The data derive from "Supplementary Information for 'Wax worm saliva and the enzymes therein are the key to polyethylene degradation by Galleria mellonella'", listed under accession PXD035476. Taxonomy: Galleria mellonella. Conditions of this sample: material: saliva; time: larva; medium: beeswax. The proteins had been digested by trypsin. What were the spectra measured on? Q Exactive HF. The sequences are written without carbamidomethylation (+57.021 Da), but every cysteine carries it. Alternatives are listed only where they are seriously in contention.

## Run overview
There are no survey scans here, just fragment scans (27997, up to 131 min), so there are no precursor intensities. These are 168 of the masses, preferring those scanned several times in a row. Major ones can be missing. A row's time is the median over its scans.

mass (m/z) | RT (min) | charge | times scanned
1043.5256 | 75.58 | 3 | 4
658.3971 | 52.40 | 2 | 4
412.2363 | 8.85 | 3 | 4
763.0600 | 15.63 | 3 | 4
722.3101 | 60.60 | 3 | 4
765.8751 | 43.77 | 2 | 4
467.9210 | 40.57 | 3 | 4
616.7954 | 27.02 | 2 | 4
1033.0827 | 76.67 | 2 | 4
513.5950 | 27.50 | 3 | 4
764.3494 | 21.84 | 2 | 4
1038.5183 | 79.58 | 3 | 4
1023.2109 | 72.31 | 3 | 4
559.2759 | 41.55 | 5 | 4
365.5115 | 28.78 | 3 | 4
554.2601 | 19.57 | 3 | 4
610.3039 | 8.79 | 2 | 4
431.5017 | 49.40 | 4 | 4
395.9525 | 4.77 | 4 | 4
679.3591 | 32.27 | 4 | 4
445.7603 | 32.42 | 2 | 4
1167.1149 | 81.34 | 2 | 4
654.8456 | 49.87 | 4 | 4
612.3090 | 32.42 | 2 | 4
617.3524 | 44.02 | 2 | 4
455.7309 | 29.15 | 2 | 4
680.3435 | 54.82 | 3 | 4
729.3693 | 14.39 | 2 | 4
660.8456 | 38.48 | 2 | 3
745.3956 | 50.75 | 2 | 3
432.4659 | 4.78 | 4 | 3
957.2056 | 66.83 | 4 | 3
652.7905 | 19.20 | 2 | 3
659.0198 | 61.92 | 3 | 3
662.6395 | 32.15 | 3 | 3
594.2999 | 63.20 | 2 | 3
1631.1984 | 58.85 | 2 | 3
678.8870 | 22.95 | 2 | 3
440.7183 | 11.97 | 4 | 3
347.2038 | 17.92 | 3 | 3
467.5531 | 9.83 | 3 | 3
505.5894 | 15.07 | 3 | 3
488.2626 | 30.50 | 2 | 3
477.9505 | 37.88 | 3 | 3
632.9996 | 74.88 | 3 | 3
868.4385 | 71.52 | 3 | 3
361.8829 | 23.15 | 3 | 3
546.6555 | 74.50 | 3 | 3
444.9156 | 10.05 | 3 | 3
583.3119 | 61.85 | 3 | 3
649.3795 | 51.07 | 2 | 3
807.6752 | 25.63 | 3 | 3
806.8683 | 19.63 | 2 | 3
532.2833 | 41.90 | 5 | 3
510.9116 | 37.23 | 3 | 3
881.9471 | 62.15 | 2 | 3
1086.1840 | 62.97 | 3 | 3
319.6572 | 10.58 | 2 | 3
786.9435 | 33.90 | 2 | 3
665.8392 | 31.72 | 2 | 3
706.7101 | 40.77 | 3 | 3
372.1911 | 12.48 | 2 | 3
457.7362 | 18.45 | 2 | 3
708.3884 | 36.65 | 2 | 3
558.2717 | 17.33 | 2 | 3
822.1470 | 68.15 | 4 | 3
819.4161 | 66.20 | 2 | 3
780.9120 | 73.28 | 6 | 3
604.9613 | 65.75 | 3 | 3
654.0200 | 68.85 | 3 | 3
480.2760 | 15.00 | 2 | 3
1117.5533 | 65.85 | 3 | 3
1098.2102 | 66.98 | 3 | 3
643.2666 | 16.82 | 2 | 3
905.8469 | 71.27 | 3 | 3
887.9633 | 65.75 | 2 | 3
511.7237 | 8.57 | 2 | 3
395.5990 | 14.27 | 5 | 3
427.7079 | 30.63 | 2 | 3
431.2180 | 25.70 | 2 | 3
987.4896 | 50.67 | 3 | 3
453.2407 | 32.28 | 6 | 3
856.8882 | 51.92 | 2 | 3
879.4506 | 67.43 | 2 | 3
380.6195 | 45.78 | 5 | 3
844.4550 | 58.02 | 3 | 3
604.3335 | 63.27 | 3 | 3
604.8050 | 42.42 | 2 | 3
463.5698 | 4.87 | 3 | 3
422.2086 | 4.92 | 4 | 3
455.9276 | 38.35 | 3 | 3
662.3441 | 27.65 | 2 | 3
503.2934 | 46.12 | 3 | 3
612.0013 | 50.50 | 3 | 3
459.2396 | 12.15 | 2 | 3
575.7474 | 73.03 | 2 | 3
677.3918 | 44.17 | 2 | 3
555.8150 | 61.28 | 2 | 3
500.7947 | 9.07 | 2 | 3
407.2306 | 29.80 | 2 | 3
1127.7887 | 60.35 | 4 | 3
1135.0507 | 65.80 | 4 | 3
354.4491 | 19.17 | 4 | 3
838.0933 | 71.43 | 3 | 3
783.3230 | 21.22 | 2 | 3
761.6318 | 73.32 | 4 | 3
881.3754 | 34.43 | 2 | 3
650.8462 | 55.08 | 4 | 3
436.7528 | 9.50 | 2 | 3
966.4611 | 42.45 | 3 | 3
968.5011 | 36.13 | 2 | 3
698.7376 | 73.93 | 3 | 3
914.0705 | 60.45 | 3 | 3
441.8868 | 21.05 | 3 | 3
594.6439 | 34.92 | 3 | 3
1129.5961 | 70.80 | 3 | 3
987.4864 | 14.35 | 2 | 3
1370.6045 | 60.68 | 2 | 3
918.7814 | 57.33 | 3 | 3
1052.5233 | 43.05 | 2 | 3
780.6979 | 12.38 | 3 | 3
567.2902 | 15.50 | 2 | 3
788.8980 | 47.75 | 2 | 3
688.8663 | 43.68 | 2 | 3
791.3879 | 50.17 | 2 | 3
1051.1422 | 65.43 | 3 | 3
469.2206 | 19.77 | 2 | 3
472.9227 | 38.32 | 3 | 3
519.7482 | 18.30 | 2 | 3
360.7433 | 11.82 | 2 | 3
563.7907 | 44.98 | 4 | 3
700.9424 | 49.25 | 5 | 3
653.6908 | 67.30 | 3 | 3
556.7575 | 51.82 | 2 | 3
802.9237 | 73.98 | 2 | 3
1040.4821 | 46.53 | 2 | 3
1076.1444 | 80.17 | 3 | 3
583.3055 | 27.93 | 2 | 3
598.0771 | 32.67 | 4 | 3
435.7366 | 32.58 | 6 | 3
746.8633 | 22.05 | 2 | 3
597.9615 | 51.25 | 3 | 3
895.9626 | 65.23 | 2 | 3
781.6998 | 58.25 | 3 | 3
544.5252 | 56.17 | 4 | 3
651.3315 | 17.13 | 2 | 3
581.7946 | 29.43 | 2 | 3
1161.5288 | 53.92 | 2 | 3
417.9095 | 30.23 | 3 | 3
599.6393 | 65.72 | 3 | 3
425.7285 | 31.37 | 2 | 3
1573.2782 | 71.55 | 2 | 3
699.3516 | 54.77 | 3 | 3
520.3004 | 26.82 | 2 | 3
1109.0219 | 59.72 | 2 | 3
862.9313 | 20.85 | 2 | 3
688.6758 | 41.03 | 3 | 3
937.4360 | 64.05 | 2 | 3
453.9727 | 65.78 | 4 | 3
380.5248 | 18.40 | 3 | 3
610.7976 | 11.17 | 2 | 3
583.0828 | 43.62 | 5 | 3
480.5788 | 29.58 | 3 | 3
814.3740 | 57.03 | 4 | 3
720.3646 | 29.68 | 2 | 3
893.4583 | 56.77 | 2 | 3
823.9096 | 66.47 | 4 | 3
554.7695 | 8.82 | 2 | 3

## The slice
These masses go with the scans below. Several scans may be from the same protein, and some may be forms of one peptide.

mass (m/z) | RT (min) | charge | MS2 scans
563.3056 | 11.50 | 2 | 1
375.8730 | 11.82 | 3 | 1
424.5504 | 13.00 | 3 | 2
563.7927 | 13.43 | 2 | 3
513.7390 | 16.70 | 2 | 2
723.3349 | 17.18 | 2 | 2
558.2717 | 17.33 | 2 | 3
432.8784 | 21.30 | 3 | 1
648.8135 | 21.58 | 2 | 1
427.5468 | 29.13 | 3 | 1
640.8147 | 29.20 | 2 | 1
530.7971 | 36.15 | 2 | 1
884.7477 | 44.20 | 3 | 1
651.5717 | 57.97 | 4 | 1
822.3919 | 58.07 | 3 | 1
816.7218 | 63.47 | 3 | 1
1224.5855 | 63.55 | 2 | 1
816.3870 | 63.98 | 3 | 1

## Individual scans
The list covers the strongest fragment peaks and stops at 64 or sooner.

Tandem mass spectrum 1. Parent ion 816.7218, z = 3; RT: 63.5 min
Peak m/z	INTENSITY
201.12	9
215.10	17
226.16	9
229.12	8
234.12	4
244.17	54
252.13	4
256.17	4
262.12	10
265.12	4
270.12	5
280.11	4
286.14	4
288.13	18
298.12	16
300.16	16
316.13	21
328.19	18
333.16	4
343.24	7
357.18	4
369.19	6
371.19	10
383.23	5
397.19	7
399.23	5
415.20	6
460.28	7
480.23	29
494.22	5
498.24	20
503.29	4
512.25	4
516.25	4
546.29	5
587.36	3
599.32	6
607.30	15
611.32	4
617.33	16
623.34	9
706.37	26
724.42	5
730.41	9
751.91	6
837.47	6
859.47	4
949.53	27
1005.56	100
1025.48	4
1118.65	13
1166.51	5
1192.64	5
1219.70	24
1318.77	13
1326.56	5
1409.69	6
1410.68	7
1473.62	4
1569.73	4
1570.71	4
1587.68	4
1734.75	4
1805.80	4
Assigned peaks:
- y2, 244.17
- y3, 343.24
- y5, 587.36
- y6, 724.42
- y8, 949.53
- y10, 1192.64
- y12, 1409.69
- y13, 1569.73
- b2, 215.10
- b3, 328.19
- b4, 399.23
- b6, 617.33
- y2-18, 226.16
- b6-18, 599.32
- int LAA, 256.17
- int DLA, 300.16
- int AFN, 333.16
- int DLAA, 371.19
- int AFNF, 480.23
- int PQHM, 494.22
- int PQHML, 607.30
- int PQHMLV, 706.37
Hits:
1. VDLAAFNFCGCGWPQHMLVPK isolated at M+1 - 85%
2. VDLAAFN(+0.98)FCGCGWPQHMLVPK - 10%
A deamidated peptide is hard to tell from a heavier isotope of the unmodified one.
Protein: Phenoloxidase subunit 2 (Q6UEH6)

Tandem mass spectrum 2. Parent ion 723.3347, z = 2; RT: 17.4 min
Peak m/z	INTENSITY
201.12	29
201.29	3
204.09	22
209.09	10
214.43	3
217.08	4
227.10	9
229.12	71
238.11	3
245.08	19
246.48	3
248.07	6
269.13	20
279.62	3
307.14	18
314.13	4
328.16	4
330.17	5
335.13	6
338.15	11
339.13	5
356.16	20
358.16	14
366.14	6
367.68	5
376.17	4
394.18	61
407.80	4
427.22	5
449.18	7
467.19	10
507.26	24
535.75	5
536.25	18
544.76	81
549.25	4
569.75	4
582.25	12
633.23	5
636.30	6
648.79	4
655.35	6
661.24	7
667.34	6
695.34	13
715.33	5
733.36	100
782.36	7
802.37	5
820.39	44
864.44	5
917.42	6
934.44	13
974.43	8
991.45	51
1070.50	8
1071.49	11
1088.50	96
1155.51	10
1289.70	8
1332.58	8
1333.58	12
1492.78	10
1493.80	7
Assigned peaks:
- y2, 307.14
- y3, 394.18
- y4, 507.26
- y5, 636.30
- y6, 733.36
- y7, 820.39
- y8, 934.44
- y9, 991.45
- y10, 1088.50
- y10^2+, 544.76
- y12, 1332.58
- b2, 229.12
- b3, 358.16
- y3-18, 376.17
- y7-18, 802.37
- y9-17, 974.43
- y10-18, 1070.50
- y10-17, 1071.49
- y10-18^2+, 535.75
- y10-17^2+, 536.25
- a2, 201.12
- a3, 330.17
- int EP-18, 209.09
- int DE-28, 217.08
- int EP, 227.10
- int DE, 245.08
- int SC, 248.07
- int PGN, 269.13
- int SPE, 314.13
- int PGNS, 356.16
- int SPEI, 427.22
- int PGNSPE, 582.25
- y12 13C, 1333.58
Hits:
1. IDEPGNSPEISCK - 99%
Protein: Phenoloxidase subunit 2 (Q6UEH6)

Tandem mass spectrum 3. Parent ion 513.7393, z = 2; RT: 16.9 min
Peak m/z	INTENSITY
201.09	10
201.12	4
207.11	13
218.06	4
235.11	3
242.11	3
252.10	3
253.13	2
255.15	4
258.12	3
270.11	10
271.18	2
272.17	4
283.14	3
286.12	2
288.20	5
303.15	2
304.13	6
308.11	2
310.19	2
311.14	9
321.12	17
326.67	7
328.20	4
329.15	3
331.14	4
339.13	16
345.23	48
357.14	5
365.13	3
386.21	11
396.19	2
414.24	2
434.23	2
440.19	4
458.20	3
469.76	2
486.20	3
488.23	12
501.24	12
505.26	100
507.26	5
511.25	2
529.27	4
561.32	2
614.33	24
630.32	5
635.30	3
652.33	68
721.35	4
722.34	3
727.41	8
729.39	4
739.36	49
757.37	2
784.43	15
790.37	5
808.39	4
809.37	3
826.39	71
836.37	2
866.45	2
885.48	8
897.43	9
Assigned peaks:
- y2, 288.20
- y3, 345.23
- y4, 505.26
- y4^2+, 253.13
- y5, 652.33
- y5^2+, 326.67
- y6, 739.36
- y7, 826.39
- y8, 897.43
- b2, 201.09
- y2-17, 271.18
- y3-17, 328.20
- y4-17, 488.23
- y5-17, 635.30
- y6-18, 721.35
- y7-18, 808.39
- y7-17, 809.37
- b3-18, 270.11
- b4-18, 357.14
- int SF-28, 207.11
- int CG, 218.06
- int SF, 235.11
- int FC, 308.11
- int CGL, 331.14
- int FCG, 365.13
Hits:
1. EASSFCGLR - 99%
Protein: Phenoloxidase subunit 2 (Q6UEH6)
Probably co-isolated: AATGLLDNPR [z=2] - y2 272.17, y3 386.21, y4 501.24, y5 614.33, y6 727.41, y7 784.43, y8 885.48

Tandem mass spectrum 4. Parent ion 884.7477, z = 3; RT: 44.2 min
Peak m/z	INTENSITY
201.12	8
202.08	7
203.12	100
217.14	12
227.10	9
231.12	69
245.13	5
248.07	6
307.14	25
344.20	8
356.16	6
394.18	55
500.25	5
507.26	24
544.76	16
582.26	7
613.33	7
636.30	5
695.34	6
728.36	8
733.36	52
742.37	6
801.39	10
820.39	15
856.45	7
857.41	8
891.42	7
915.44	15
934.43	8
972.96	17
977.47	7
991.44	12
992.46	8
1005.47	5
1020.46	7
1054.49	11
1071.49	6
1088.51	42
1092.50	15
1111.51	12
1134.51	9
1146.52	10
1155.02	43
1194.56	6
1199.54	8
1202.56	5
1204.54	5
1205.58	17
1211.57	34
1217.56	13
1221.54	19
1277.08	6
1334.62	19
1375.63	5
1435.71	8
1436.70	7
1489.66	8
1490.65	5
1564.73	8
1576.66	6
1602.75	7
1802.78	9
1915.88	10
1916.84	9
Relative to scan 2, the neutral mass is about 1206.57 Da heavier. Recurring here: scan 2's y4, y5, y6, y7, y8, y9, y10 and y10^2+. Moved by the same mass: scan 2's b2 to 1435.71 (b12 here), b3 to 1564.73 (b13 here).
Assigned peaks:
- y2, 307.14
- y3, 394.18
- y4, 507.26
- y5, 636.30
- y6, 733.36
- y7, 820.39
- y8, 934.43
- y9, 991.44
- y10, 1088.51
- y10^2+, 544.76
- y11, 1217.56
- y14^2+, 801.39
- y16^2+, 915.44
- y17^2+, 972.96
- y18^2+, 1054.49
- y19^2+, 1111.51
- y20^2+, 1155.02
- y21^2+, 1211.57
- y22^2+, 1277.08
- b2, 231.12
- b3, 344.20
- b12, 1435.71
- b13, 1564.73
- y4-18^2+, 245.13
- y10-17, 1071.49
- y11-18, 1199.54
- y20-17^2+, 1146.52
- y21-18^2+, 1202.56
- a2, 203.12
- int LS, 201.12
- int SN, 202.08
- int EP, 227.10
- int SC, 248.07
- int PGNS, 356.16
- int PGNSPE, 582.26
Hits:
1. VMLSNYDLDRIDEPGNSPEISCK - 99%
Protein: Phenoloxidase subunit 2 (Q6UEH6)

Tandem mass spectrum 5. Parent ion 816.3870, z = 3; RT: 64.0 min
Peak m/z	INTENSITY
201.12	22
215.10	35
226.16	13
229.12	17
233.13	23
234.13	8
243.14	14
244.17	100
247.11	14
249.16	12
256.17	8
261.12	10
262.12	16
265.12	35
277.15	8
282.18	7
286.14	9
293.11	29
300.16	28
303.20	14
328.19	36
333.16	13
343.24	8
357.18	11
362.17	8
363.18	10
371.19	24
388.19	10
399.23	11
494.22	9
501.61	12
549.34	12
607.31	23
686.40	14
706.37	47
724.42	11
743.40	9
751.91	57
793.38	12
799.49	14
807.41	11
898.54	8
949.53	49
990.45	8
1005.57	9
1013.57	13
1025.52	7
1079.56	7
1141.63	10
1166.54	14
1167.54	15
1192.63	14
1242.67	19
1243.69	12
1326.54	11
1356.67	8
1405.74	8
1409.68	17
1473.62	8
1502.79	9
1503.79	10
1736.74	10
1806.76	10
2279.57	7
Assigned peaks:
- y2, 244.17
- y3, 343.24
- y6, 724.42
- y8, 949.53
- y10, 1192.63
- y12, 1409.68
- b2, 215.10
- b3, 328.19
- b4, 399.23
- y2-18, 226.16
- int LAA, 256.17
- int DLA, 300.16
- int AFN, 333.16
- int PQH, 363.18
- int DLAA, 371.19
- int PQHM, 494.22
- int PQHML, 607.31
- int PQHMLV, 706.37
Hits:
1. VDLAAFNFCGCGWPQHMLVPK - 90%
Protein: Phenoloxidase subunit 2 (Q6UEH6)

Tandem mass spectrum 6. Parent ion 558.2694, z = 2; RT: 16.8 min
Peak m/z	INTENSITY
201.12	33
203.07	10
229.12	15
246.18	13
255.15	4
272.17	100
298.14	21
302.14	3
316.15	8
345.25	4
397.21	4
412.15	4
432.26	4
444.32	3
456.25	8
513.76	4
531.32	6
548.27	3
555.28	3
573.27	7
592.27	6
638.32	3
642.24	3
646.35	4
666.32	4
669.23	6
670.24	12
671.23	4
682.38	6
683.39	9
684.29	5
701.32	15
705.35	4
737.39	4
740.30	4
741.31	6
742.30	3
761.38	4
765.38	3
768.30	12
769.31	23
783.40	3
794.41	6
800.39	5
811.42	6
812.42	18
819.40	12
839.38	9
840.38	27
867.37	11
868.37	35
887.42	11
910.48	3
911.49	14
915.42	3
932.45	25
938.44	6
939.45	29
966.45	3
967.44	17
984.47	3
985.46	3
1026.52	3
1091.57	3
Assigned peaks:
- y2, 272.17
- y5, 573.27
- y6, 701.32
- y7, 800.39
- y8, 887.42
- b2, 229.12
- b3, 316.15
- y2-17, 255.15
- y6-17, 684.29
- b3-18, 298.14
- b4-18, 397.21
- a2, 201.12
Hits:
1. DLSVQADDPR - 99%
Protein: Phenoloxidase subunit 2 (Q6UEH6)

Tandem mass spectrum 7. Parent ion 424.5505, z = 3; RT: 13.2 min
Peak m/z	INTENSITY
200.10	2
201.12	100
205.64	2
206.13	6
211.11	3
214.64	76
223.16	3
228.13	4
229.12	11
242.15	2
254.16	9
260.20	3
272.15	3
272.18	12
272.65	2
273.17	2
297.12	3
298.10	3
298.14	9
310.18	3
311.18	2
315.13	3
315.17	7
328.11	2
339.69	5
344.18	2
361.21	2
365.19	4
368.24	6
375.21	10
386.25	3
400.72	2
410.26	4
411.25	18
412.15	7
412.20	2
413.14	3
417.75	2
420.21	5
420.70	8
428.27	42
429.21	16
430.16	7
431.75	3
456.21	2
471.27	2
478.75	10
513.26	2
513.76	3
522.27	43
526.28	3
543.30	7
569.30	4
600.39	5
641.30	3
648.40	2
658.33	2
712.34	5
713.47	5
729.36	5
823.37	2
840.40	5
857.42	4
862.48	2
Relative to scan 6, the neutral mass is about 156.11 Da heavier. The peaks in common include that scan's b2. Moved by the same mass: scan 6's y2 to 428.27 (y3 here), y5 to 729.36 (y6 here), y6 to 857.42 (y7 here).
Assigned peaks:
- y3, 428.27
- y3^2+, 214.64
- y4, 543.30
- y5, 658.33
- y6, 729.36
- y6^2+, 365.19
- y7, 857.42
- y7^2+, 429.21
- y8^2+, 478.75
- y9^2+, 522.27
- b2, 229.12
- y3-18, 410.26
- y3-17, 411.25
- y3-17^2+, 206.13
- y4-17, 526.28
- y5-17, 641.30
- y6-17, 712.34
- y7-17, 840.40
- y7-18^2+, 420.21
- y7-17^2+, 420.70
- y9-18^2+, 513.26
- y9-17^2+, 513.76
- b2-18, 211.11
- b3-18, 298.14
- a2, 201.12
- int QA, 200.10
- int VQ, 228.13
- int PR, 254.16
- int QAD, 315.13
- int SVQ, 315.17
- int DDP, 328.11
- int QADD, 430.16
Hits:
1. DLSVQADDPRR - 99%
Protein: Phenoloxidase subunit 2 (Q6UEH6)

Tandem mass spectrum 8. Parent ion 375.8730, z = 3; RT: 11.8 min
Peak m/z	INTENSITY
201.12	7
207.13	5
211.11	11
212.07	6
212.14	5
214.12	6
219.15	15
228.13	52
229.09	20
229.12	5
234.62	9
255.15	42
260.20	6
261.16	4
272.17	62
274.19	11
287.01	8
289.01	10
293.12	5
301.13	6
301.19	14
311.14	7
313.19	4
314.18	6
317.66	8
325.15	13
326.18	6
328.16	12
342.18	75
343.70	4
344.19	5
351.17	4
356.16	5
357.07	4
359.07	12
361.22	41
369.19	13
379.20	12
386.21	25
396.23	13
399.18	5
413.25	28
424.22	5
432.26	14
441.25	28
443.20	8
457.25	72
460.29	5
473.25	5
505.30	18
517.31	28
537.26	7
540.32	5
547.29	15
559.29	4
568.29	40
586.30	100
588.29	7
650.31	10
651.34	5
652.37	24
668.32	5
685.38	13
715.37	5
Assigned peaks:
- y2, 272.17
- y3, 386.21
- y4, 457.25
- y5, 586.30
- b2, 228.13
- b3, 342.18
- b4, 441.25
- b5, 540.32
- y2-17, 255.15
- y3-17, 369.19
- y5-18, 568.29
- b2-17, 211.11
- b3-17, 325.15
- b4-17, 424.22
- a3, 314.18
- a4, 413.25
- int VE-28, 201.12
- int NV, 214.12
- int NN, 229.09
- int VE, 229.12
- int NVV, 313.19
- int NNV, 328.16
Hits:
1. LNNVVEANPR - 99%
Protein: Phenoloxidase subunit 2 (Q6UEH6)

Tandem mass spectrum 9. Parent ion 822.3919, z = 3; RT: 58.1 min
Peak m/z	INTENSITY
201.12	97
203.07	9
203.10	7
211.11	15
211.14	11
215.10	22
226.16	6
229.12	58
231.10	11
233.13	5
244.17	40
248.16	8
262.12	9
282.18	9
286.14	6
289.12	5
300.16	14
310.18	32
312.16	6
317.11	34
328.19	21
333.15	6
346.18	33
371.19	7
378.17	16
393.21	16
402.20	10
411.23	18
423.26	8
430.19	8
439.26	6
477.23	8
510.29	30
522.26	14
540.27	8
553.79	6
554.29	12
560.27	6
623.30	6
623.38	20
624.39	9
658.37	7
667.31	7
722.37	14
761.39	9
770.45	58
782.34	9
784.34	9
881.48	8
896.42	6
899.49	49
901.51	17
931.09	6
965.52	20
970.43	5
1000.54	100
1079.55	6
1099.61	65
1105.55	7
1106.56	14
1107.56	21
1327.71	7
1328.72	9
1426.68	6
Assigned peaks:
- y2, 244.17
- y8, 965.52
- b2, 215.10
- b3, 328.19
- y2-18, 226.16
- b3-18, 310.18
Hits:
1. VDLAAFNFCGCGWPQHM(+15.99)LVPK isolated at M+2 - 55%
2. something else - 45%
Protein: Phenoloxidase subunit 2 (Q6UEH6), if the peptide is right

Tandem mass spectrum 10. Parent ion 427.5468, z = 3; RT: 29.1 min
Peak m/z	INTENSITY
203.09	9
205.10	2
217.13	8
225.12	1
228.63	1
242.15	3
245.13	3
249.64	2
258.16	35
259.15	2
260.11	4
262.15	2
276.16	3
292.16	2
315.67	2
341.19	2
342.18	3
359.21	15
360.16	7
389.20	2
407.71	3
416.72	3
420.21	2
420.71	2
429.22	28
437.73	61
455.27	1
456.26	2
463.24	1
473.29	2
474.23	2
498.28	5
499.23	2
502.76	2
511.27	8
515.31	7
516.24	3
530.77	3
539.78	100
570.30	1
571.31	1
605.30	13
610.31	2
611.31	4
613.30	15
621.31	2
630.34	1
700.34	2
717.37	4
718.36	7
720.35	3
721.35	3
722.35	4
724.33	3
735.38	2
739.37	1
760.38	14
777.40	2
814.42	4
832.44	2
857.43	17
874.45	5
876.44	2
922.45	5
Assigned peaks:
- y2, 262.15
- y3, 359.21
- y4, 515.31
- y4^2+, 258.16
- y5, 630.34
- y5^2+, 315.67
- y6, 777.40
- y6^2+, 389.20
- y7, 874.45
- y7^2+, 437.73
- y8^2+, 511.27
- y9^2+, 539.78
- y10^2+, 605.30
- b2, 203.09
- b3, 260.11
- y3-18, 341.19
- y3-17, 342.18
- y4-17, 498.28
- y4-17^2+, 249.64
- y5-17, 613.30
- y6-17, 760.38
- y7-17, 857.43
- y7-17^2+, 429.22
- y8-17^2+, 502.76
- y9-18^2+, 530.77
- int GF, 205.10
- int FP-28, 217.13
- int FP, 245.13
- int PFD, 360.16
- int PFDRPS, 700.34
Hits:
1. AMGFPFDRPSR - 99%
Protein: Phenoloxidase subunit 2 (Q6UEH6)

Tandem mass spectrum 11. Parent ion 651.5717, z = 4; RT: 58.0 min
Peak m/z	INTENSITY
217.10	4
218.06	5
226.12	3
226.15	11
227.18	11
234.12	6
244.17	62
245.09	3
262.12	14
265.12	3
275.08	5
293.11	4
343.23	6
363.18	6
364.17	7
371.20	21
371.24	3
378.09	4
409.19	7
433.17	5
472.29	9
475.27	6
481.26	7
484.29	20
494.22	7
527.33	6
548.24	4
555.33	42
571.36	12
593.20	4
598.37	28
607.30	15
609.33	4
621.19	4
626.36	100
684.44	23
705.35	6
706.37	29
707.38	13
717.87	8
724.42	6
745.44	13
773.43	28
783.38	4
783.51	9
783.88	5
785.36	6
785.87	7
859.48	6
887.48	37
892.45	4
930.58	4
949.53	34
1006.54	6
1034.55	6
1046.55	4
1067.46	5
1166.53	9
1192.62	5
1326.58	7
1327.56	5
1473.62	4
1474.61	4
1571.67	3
Relative to scan 5, the neutral mass is about 156.12 Da heavier. The peaks in common include that scan's y2, y3, y6, y8 and y10.
Assigned peaks:
- y2, 244.17
- y3, 343.23
- y6, 724.42
- y8, 949.53
- y8^2+, 475.27
- y10, 1192.62
- y12^2+, 705.35
- y13^2+, 785.36
- b3, 371.20
- b4, 484.29
- b5, 555.33
- b6, 626.36
- b7, 773.43
- b8, 887.48
- b9, 1034.55
- y2-18, 226.15
- a5, 527.33
- a6, 598.37
- a7, 745.44
- a8, 859.48
- a9, 1006.54
- int CG, 218.06
- int PQ, 226.12
- int FN-28, 234.12
- int FN, 262.12
- int GCG, 275.08
- int PQH, 363.18
- int CGC, 378.09
- int FNF, 409.19
- int HMLV, 481.26
- int PQHM, 494.22
- int PQHML, 607.30
- int PQHMLV, 706.37
- y13^2+ 13C, 785.87
Hits:
1. RVDLAAFNFCGCGWPQHMLVPK - 99%
Protein: Phenoloxidase subunit 2 (Q6UEH6)

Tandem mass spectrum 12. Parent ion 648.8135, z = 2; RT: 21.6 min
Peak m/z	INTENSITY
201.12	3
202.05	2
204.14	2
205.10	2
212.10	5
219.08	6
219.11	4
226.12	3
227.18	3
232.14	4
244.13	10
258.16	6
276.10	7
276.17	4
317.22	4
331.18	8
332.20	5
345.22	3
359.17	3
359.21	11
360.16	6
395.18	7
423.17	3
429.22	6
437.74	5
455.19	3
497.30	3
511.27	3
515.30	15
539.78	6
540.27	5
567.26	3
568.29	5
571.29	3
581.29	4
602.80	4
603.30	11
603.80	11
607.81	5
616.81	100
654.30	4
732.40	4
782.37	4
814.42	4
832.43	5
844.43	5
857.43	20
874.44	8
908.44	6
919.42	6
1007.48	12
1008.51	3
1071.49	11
Relative to scan 10, this peptide measures about 15.99 Da heavier. The peaks in common include scan 10's y3, y4, y7, y7^2+, y8^2+ and y9^2+. Moved by the same mass: scan 10's b2 to 219.08, b3 to 276.10.
Assigned peaks:
- y3, 359.21
- y4, 515.30
- y7, 874.44
- y7^2+, 437.74
- y8^2+, 511.27
- y9^2+, 539.78
- b2, 219.08
- b3, 276.10
- b4, 423.17
- y4-18, 497.30
- y7-17, 857.43
- y7-17^2+, 429.22
- b3-64, 212.10
- b6-64, 603.30
- a4, 395.18
- p-64^2+, 616.81
- int PFD, 360.16
Hits:
1. AM(+15.99)GFPFDRPSR - 99%
Protein: Phenoloxidase subunit 2 (Q6UEH6)

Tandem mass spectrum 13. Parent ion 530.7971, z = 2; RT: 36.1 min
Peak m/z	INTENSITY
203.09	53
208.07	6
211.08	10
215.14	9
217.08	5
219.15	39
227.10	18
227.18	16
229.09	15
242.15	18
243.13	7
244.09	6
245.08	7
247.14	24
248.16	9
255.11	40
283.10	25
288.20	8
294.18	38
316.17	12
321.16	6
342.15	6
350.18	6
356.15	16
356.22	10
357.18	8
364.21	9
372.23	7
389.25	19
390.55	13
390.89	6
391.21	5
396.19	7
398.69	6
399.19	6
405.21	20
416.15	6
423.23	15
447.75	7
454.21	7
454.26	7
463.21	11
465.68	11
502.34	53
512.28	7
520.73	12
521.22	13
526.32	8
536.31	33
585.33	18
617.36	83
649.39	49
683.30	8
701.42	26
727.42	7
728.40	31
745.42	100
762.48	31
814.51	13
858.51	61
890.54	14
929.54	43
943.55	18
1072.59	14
Assigned peaks:
- y2, 288.20
- y3, 389.25
- y4, 502.34
- y5, 617.36
- y6, 745.42
- y7, 858.51
- y8, 929.54
- b2, 203.09
- b3, 316.17
- y3-17, 372.23
- y6-18, 727.42
- y6-17, 728.40
- y6-18^2+, 364.21
Hits:
1. MALQDITIR - 99%
Protein: Phenoloxidase subunit 2 (Q6UEH6)

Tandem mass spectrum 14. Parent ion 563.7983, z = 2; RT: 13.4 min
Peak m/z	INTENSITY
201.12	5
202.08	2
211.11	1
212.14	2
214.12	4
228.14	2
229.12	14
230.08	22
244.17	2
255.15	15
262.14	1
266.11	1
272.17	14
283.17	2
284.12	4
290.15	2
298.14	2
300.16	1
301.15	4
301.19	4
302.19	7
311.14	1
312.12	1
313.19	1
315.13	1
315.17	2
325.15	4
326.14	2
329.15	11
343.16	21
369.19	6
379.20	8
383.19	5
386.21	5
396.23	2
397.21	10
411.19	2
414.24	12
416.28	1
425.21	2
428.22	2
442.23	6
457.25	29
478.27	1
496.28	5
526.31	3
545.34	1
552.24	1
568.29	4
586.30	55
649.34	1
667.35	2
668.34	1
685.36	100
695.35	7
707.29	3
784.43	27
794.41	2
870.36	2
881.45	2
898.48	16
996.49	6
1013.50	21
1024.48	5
Compared with scan 8, the neutral mass is about 0.98 Da heavier. The peaks in common include scan 8's y2, y3, y4 and y5. Moved by the same mass: scan 8's b2 to 229.12, b3 to 343.16, b4 to 442.23.
Assigned peaks:
- y2, 272.17
- y3, 386.21
- y4, 457.25
- y5, 586.30
- y6, 685.36
- y7, 784.43
- y8, 898.48
- y9, 1013.50
- b2, 229.12
- b3, 343.16
- b4, 442.23
- y2-17, 255.15
- y3-17, 369.19
- y5-18, 568.29
- y6-18, 667.35
- y8-17, 881.45
- y9-17, 996.49
- b2-18, 211.11
- b3-18, 325.15
- b3-17, 326.14
- b4-17, 425.21
- a2, 201.12
- a3, 315.17
- a4, 414.24
- int N(+0.98)N-28, 202.08
- int NV, 214.12
- int N(+0.98)N, 230.08
- int NVV, 313.19
- int EAN, 315.13
- int N(+0.98)NV, 329.15
- int N(+0.98)NVV, 428.22
Hits:
1. LN(+0.98)NVVEANPR - 99%
Protein: Phenoloxidase subunit 2 (Q6UEH6)

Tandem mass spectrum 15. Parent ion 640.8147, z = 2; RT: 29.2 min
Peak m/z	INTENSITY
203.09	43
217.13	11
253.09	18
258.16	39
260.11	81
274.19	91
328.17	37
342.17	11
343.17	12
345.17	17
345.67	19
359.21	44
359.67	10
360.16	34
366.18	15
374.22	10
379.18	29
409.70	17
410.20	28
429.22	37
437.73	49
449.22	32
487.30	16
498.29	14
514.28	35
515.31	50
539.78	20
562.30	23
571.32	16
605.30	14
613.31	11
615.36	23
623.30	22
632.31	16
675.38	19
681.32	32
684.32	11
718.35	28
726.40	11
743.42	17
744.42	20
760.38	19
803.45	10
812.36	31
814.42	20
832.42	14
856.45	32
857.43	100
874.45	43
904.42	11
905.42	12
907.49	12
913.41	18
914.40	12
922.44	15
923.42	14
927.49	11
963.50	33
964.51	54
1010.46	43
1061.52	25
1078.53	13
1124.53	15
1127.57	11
The same neutral mass as scan 10, at another charge and at about the same time. Shared peaks include scan 10's b2, b3, y3, y4, y7, y7^2+, y9^2+ and y10^2+.
Assigned peaks:
- y3, 359.21
- y4, 515.31
- y7, 874.45
- y7^2+, 437.73
- y9, 1078.53
- y9^2+, 539.78
- y10^2+, 605.30
- b2, 203.09
- b3, 260.11
- b8, 922.44
- y3-17, 342.17
- y5-17, 613.31
- y6-17, 760.38
- y7-18, 856.45
- y7-17, 857.43
- y7-17^2+, 429.22
- y9-17, 1061.52
- b8-18, 904.42
- p-17^2+, 632.31
- int PFD, 360.16
- b8-18 13C, 905.42
Hits:
1. AMGFPFDRPSR - 99%
Protein: Phenoloxidase subunit 2 (Q6UEH6)

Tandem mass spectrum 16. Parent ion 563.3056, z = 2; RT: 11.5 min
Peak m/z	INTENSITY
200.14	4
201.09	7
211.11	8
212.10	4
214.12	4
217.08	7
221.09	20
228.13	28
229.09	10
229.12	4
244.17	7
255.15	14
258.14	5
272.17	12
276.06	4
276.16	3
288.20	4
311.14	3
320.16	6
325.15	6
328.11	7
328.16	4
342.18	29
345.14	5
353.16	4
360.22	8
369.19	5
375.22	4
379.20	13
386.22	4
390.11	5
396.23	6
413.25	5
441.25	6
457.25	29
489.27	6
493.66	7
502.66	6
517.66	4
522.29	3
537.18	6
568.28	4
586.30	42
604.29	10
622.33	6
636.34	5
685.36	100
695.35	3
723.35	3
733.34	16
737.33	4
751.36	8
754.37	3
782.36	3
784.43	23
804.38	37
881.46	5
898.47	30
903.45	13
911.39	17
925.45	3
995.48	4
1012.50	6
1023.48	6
Same neutral mass as scan 8, at another charge and at about the same time. The peaks in common include that scan's b2, b3, b4, y2, y3, y4 and y5.
Assigned peaks:
- y2, 272.17
- y3, 386.22
- y4, 457.25
- y5, 586.30
- y6, 685.36
- y7, 784.43
- y8, 898.47
- b2, 228.13
- b3, 342.18
- b4, 441.25
- y2-17, 255.15
- y3-17, 369.19
- y5-18, 568.28
- y9-17, 995.48
- b2-17, 211.11
- b3-17, 325.15
- a2, 200.14
- a4, 413.25
- int EA, 201.09
- int NP, 212.10
- int NV, 214.12
- int NN, 229.09
- int VE, 229.12
- int NNV, 328.16
Hits:
1. LNNVVEANPR - 99%
Protein: Phenoloxidase subunit 2 (Q6UEH6)

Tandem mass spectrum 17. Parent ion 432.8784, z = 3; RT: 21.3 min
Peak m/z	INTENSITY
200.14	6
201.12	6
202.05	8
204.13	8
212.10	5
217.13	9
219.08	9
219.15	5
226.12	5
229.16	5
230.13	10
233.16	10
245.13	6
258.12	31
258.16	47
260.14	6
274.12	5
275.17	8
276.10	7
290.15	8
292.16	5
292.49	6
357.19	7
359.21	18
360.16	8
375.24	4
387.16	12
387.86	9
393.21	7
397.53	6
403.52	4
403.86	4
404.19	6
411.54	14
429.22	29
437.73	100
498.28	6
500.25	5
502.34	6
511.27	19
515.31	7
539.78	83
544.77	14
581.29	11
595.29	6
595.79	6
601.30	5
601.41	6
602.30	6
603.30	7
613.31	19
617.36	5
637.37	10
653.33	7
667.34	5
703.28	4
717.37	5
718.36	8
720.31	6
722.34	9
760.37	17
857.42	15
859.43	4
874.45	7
Same neutral mass as scan 12, in a different charge state and at about the same time. The peaks in common include that scan's b2, b3, y3, y4, y7, y7^2+, y8^2+ and y9^2+.
Assigned peaks:
- y3, 359.21
- y4, 515.31
- y4^2+, 258.16
- y7, 874.45
- y7^2+, 437.73
- y8^2+, 511.27
- y9^2+, 539.78
- b2, 219.08
- b3, 276.10
- y4-17, 498.28
- y5-17, 613.31
- y6-17, 760.37
- y7-17, 857.42
- y7-17^2+, 429.22
- b3-64, 212.10
- p-64^3+, 411.54
- int FP-28, 217.13
- int FP, 245.13
- int PFD, 360.16
Hits:
1. AM(+15.99)GFPFDRPSR - 99%
Protein: Phenoloxidase subunit 2 (Q6UEH6)

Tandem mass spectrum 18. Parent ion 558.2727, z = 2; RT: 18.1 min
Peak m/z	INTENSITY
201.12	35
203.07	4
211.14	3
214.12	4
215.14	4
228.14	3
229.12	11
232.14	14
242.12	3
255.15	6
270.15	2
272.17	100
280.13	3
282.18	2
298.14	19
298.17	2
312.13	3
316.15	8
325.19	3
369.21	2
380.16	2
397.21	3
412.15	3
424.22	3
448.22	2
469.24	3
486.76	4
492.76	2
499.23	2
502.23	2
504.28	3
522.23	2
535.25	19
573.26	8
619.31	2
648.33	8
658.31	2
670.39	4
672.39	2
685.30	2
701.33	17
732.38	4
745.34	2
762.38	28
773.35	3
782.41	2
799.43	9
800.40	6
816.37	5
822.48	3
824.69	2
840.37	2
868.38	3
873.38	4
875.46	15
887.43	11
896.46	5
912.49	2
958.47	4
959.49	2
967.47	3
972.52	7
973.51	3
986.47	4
Same precursor as scan 6. The peaks in common include that scan's b2, b3, y2, y5, y6, y7 and y8.
Assigned peaks:
- y2, 272.17
- y4, 502.23
- y5, 573.26
- y6, 701.33
- y7, 800.40
- y8, 887.43
- b2, 229.12
- b3, 316.15
- y2-17, 255.15
- b3-18, 298.14
- b4-18, 397.21
- a2, 201.12
- int VQ, 228.14
Hits:
1. DLSVQADDPR - 99%
Protein: Phenoloxidase subunit 2 (Q6UEH6)

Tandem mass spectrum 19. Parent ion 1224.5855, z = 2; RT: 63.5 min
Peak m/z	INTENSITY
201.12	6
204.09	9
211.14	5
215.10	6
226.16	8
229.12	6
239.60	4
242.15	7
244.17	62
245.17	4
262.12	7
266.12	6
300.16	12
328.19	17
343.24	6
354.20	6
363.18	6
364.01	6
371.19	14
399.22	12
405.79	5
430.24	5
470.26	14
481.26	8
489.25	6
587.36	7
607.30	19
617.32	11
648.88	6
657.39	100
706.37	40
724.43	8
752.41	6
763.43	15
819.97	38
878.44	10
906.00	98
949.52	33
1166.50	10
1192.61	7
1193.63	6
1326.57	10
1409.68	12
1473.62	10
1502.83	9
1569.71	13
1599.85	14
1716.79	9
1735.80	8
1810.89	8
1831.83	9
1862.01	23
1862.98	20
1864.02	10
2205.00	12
Assigned peaks:
- y2, 244.17
- y3, 343.24
- y5, 587.36
- y6, 724.43
- y8, 949.52
- y10, 1192.61
- y12, 1409.68
- y13, 1569.71
- y14, 1716.79
- b2, 215.10
- b3, 328.19
- b4, 399.22
- b5, 470.26
- b6, 617.32
- b8, 878.44
- y2-18, 226.16
- int DLA, 300.16
- int PQH, 363.18
- int DLAA, 371.19
- int PQHML, 607.30
- int PQHMLV, 706.37
Hits:
1. VDLAAFNFCGCGWPQHMLVPK isolated at M+1 - 99%
Protein: Phenoloxidase subunit 2 (Q6UEH6)

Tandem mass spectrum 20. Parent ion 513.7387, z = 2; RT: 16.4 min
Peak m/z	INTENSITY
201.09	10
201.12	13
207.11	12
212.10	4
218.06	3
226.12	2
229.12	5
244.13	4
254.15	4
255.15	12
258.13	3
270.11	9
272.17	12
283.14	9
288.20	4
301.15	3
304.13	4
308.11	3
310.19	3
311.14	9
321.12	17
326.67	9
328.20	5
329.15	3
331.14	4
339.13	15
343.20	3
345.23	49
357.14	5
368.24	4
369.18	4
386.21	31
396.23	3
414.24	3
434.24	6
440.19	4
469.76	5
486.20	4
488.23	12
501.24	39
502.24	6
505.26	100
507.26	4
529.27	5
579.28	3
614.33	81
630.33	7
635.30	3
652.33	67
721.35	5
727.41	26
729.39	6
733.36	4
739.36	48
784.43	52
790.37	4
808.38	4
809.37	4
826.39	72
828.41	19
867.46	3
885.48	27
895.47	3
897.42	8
The same precursor as scan 3. The peaks in common include scan 3's y2, y3, y4, y5, y5^2+, y6, y7 and y8.
Assigned peaks:
- y2, 288.20
- y3, 345.23
- y4, 505.26
- y5, 652.33
- y5^2+, 326.67
- y6, 739.36
- y7, 826.39
- y8, 897.42
- b2, 201.09
- y3-17, 328.20
- y4-17, 488.23
- y5-17, 635.30
- y6-18, 721.35
- y7-18, 808.38
- b3-18, 270.11
- b4-18, 357.14
- int CG, 218.06
- int FC, 308.11
- int CGL, 331.14
Hits:
1. EASSFCGLR - 99%
Protein: Phenoloxidase subunit 2 (Q6UEH6)
Probably co-isolated: AATGLLDNPR [z=2] - b3 244.13, y2 272.17, b4 301.15, y3 386.21, y4 501.24, y5 614.33, y6 727.41, y7 784.43, y8 885.48

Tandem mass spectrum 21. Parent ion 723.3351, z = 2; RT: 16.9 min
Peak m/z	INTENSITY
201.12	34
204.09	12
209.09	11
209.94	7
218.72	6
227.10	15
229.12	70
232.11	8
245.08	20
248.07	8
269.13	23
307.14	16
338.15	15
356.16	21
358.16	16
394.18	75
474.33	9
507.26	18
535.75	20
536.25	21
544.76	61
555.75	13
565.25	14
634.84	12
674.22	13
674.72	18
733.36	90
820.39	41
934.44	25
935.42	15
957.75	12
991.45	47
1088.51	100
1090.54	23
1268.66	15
Same precursor as scan 2. The peaks in common include scan 2's y3, y4, y6, y7, y8, y9, y10 and y10^2+.
Assigned peaks:
- y2, 307.14
- y3, 394.18
- y4, 507.26
- y6, 733.36
- y7, 820.39
- y8, 934.44
- y9, 991.45
- y10, 1088.51
- y10^2+, 544.76
- b2, 229.12
- b3, 358.16
- y10-18^2+, 535.75
- y10-17^2+, 536.25
- a2, 201.12
- int EP-18, 209.09
- int EP, 227.10
- int DE, 245.08
- int SC, 248.07
- int PGN, 269.13
- int PGNS, 356.16
Hits:
1. IDEPGNSPEISCK - 99%
Protein: Phenoloxidase subunit 2 (Q6UEH6)

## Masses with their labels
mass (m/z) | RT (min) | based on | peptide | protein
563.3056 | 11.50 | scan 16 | LNNVVEANPR | Phenoloxidase subunit 2 (Q6UEH6)
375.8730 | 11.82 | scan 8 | LNNVVEANPR | Phenoloxidase subunit 2 (Q6UEH6)
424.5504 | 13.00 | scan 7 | DLSVQADDPRR | Phenoloxidase subunit 2 (Q6UEH6)
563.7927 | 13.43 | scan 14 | LN(+0.98)NVVEANPR | Phenoloxidase subunit 2 (Q6UEH6)
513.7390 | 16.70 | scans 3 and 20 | EASSFCGLR | Phenoloxidase subunit 2 (Q6UEH6)
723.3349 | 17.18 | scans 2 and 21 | IDEPGNSPEISCK | Phenoloxidase subunit 2 (Q6UEH6)
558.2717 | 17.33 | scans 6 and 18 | DLSVQADDPR | Phenoloxidase subunit 2 (Q6UEH6)
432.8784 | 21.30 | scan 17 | AM(+15.99)GFPFDRPSR | Phenoloxidase subunit 2 (Q6UEH6)
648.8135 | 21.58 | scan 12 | AM(+15.99)GFPFDRPSR | Phenoloxidase subunit 2 (Q6UEH6)
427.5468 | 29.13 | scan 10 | AMGFPFDRPSR | Phenoloxidase subunit 2 (Q6UEH6)
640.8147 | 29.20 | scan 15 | AMGFPFDRPSR | Phenoloxidase subunit 2 (Q6UEH6)
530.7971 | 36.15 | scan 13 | MALQDITIR | Phenoloxidase subunit 2 (Q6UEH6)
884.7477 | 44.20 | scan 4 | VMLSNYDLDRIDEPGNSPEISCK | Phenoloxidase subunit 2 (Q6UEH6)
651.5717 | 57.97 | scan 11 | RVDLAAFNFCGCGWPQHMLVPK | Phenoloxidase subunit 2 (Q6UEH6)
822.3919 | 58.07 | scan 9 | VDLAAFNFCGCGWPQHM(+15.99)LVPK isolated at M+2 (uncertain) | Phenoloxidase subunit 2 (Q6UEH6), if the peptide is right
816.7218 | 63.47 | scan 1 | VDLAAFNFCGCGWPQHMLVPK isolated at M+1 | Phenoloxidase subunit 2 (Q6UEH6)
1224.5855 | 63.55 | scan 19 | VDLAAFNFCGCGWPQHMLVPK isolated at M+1 | Phenoloxidase subunit 2 (Q6UEH6)
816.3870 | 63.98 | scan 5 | VDLAAFNFCGCGWPQHMLVPK | Phenoloxidase subunit 2 (Q6UEH6)

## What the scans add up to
- Scans 1, 2, 3, 4, 5, 6, 7, 8, 10, 11, 12, 13, 14, 15, 16, 17, 18, 19, 20 and 21: 10 peptides of Phenoloxidase subunit 2 (Q6UEH6). These scans cover residues 564-595, 607-638, 647-657 and 670-688 of its 692 residues. Scan 9 may belong here too.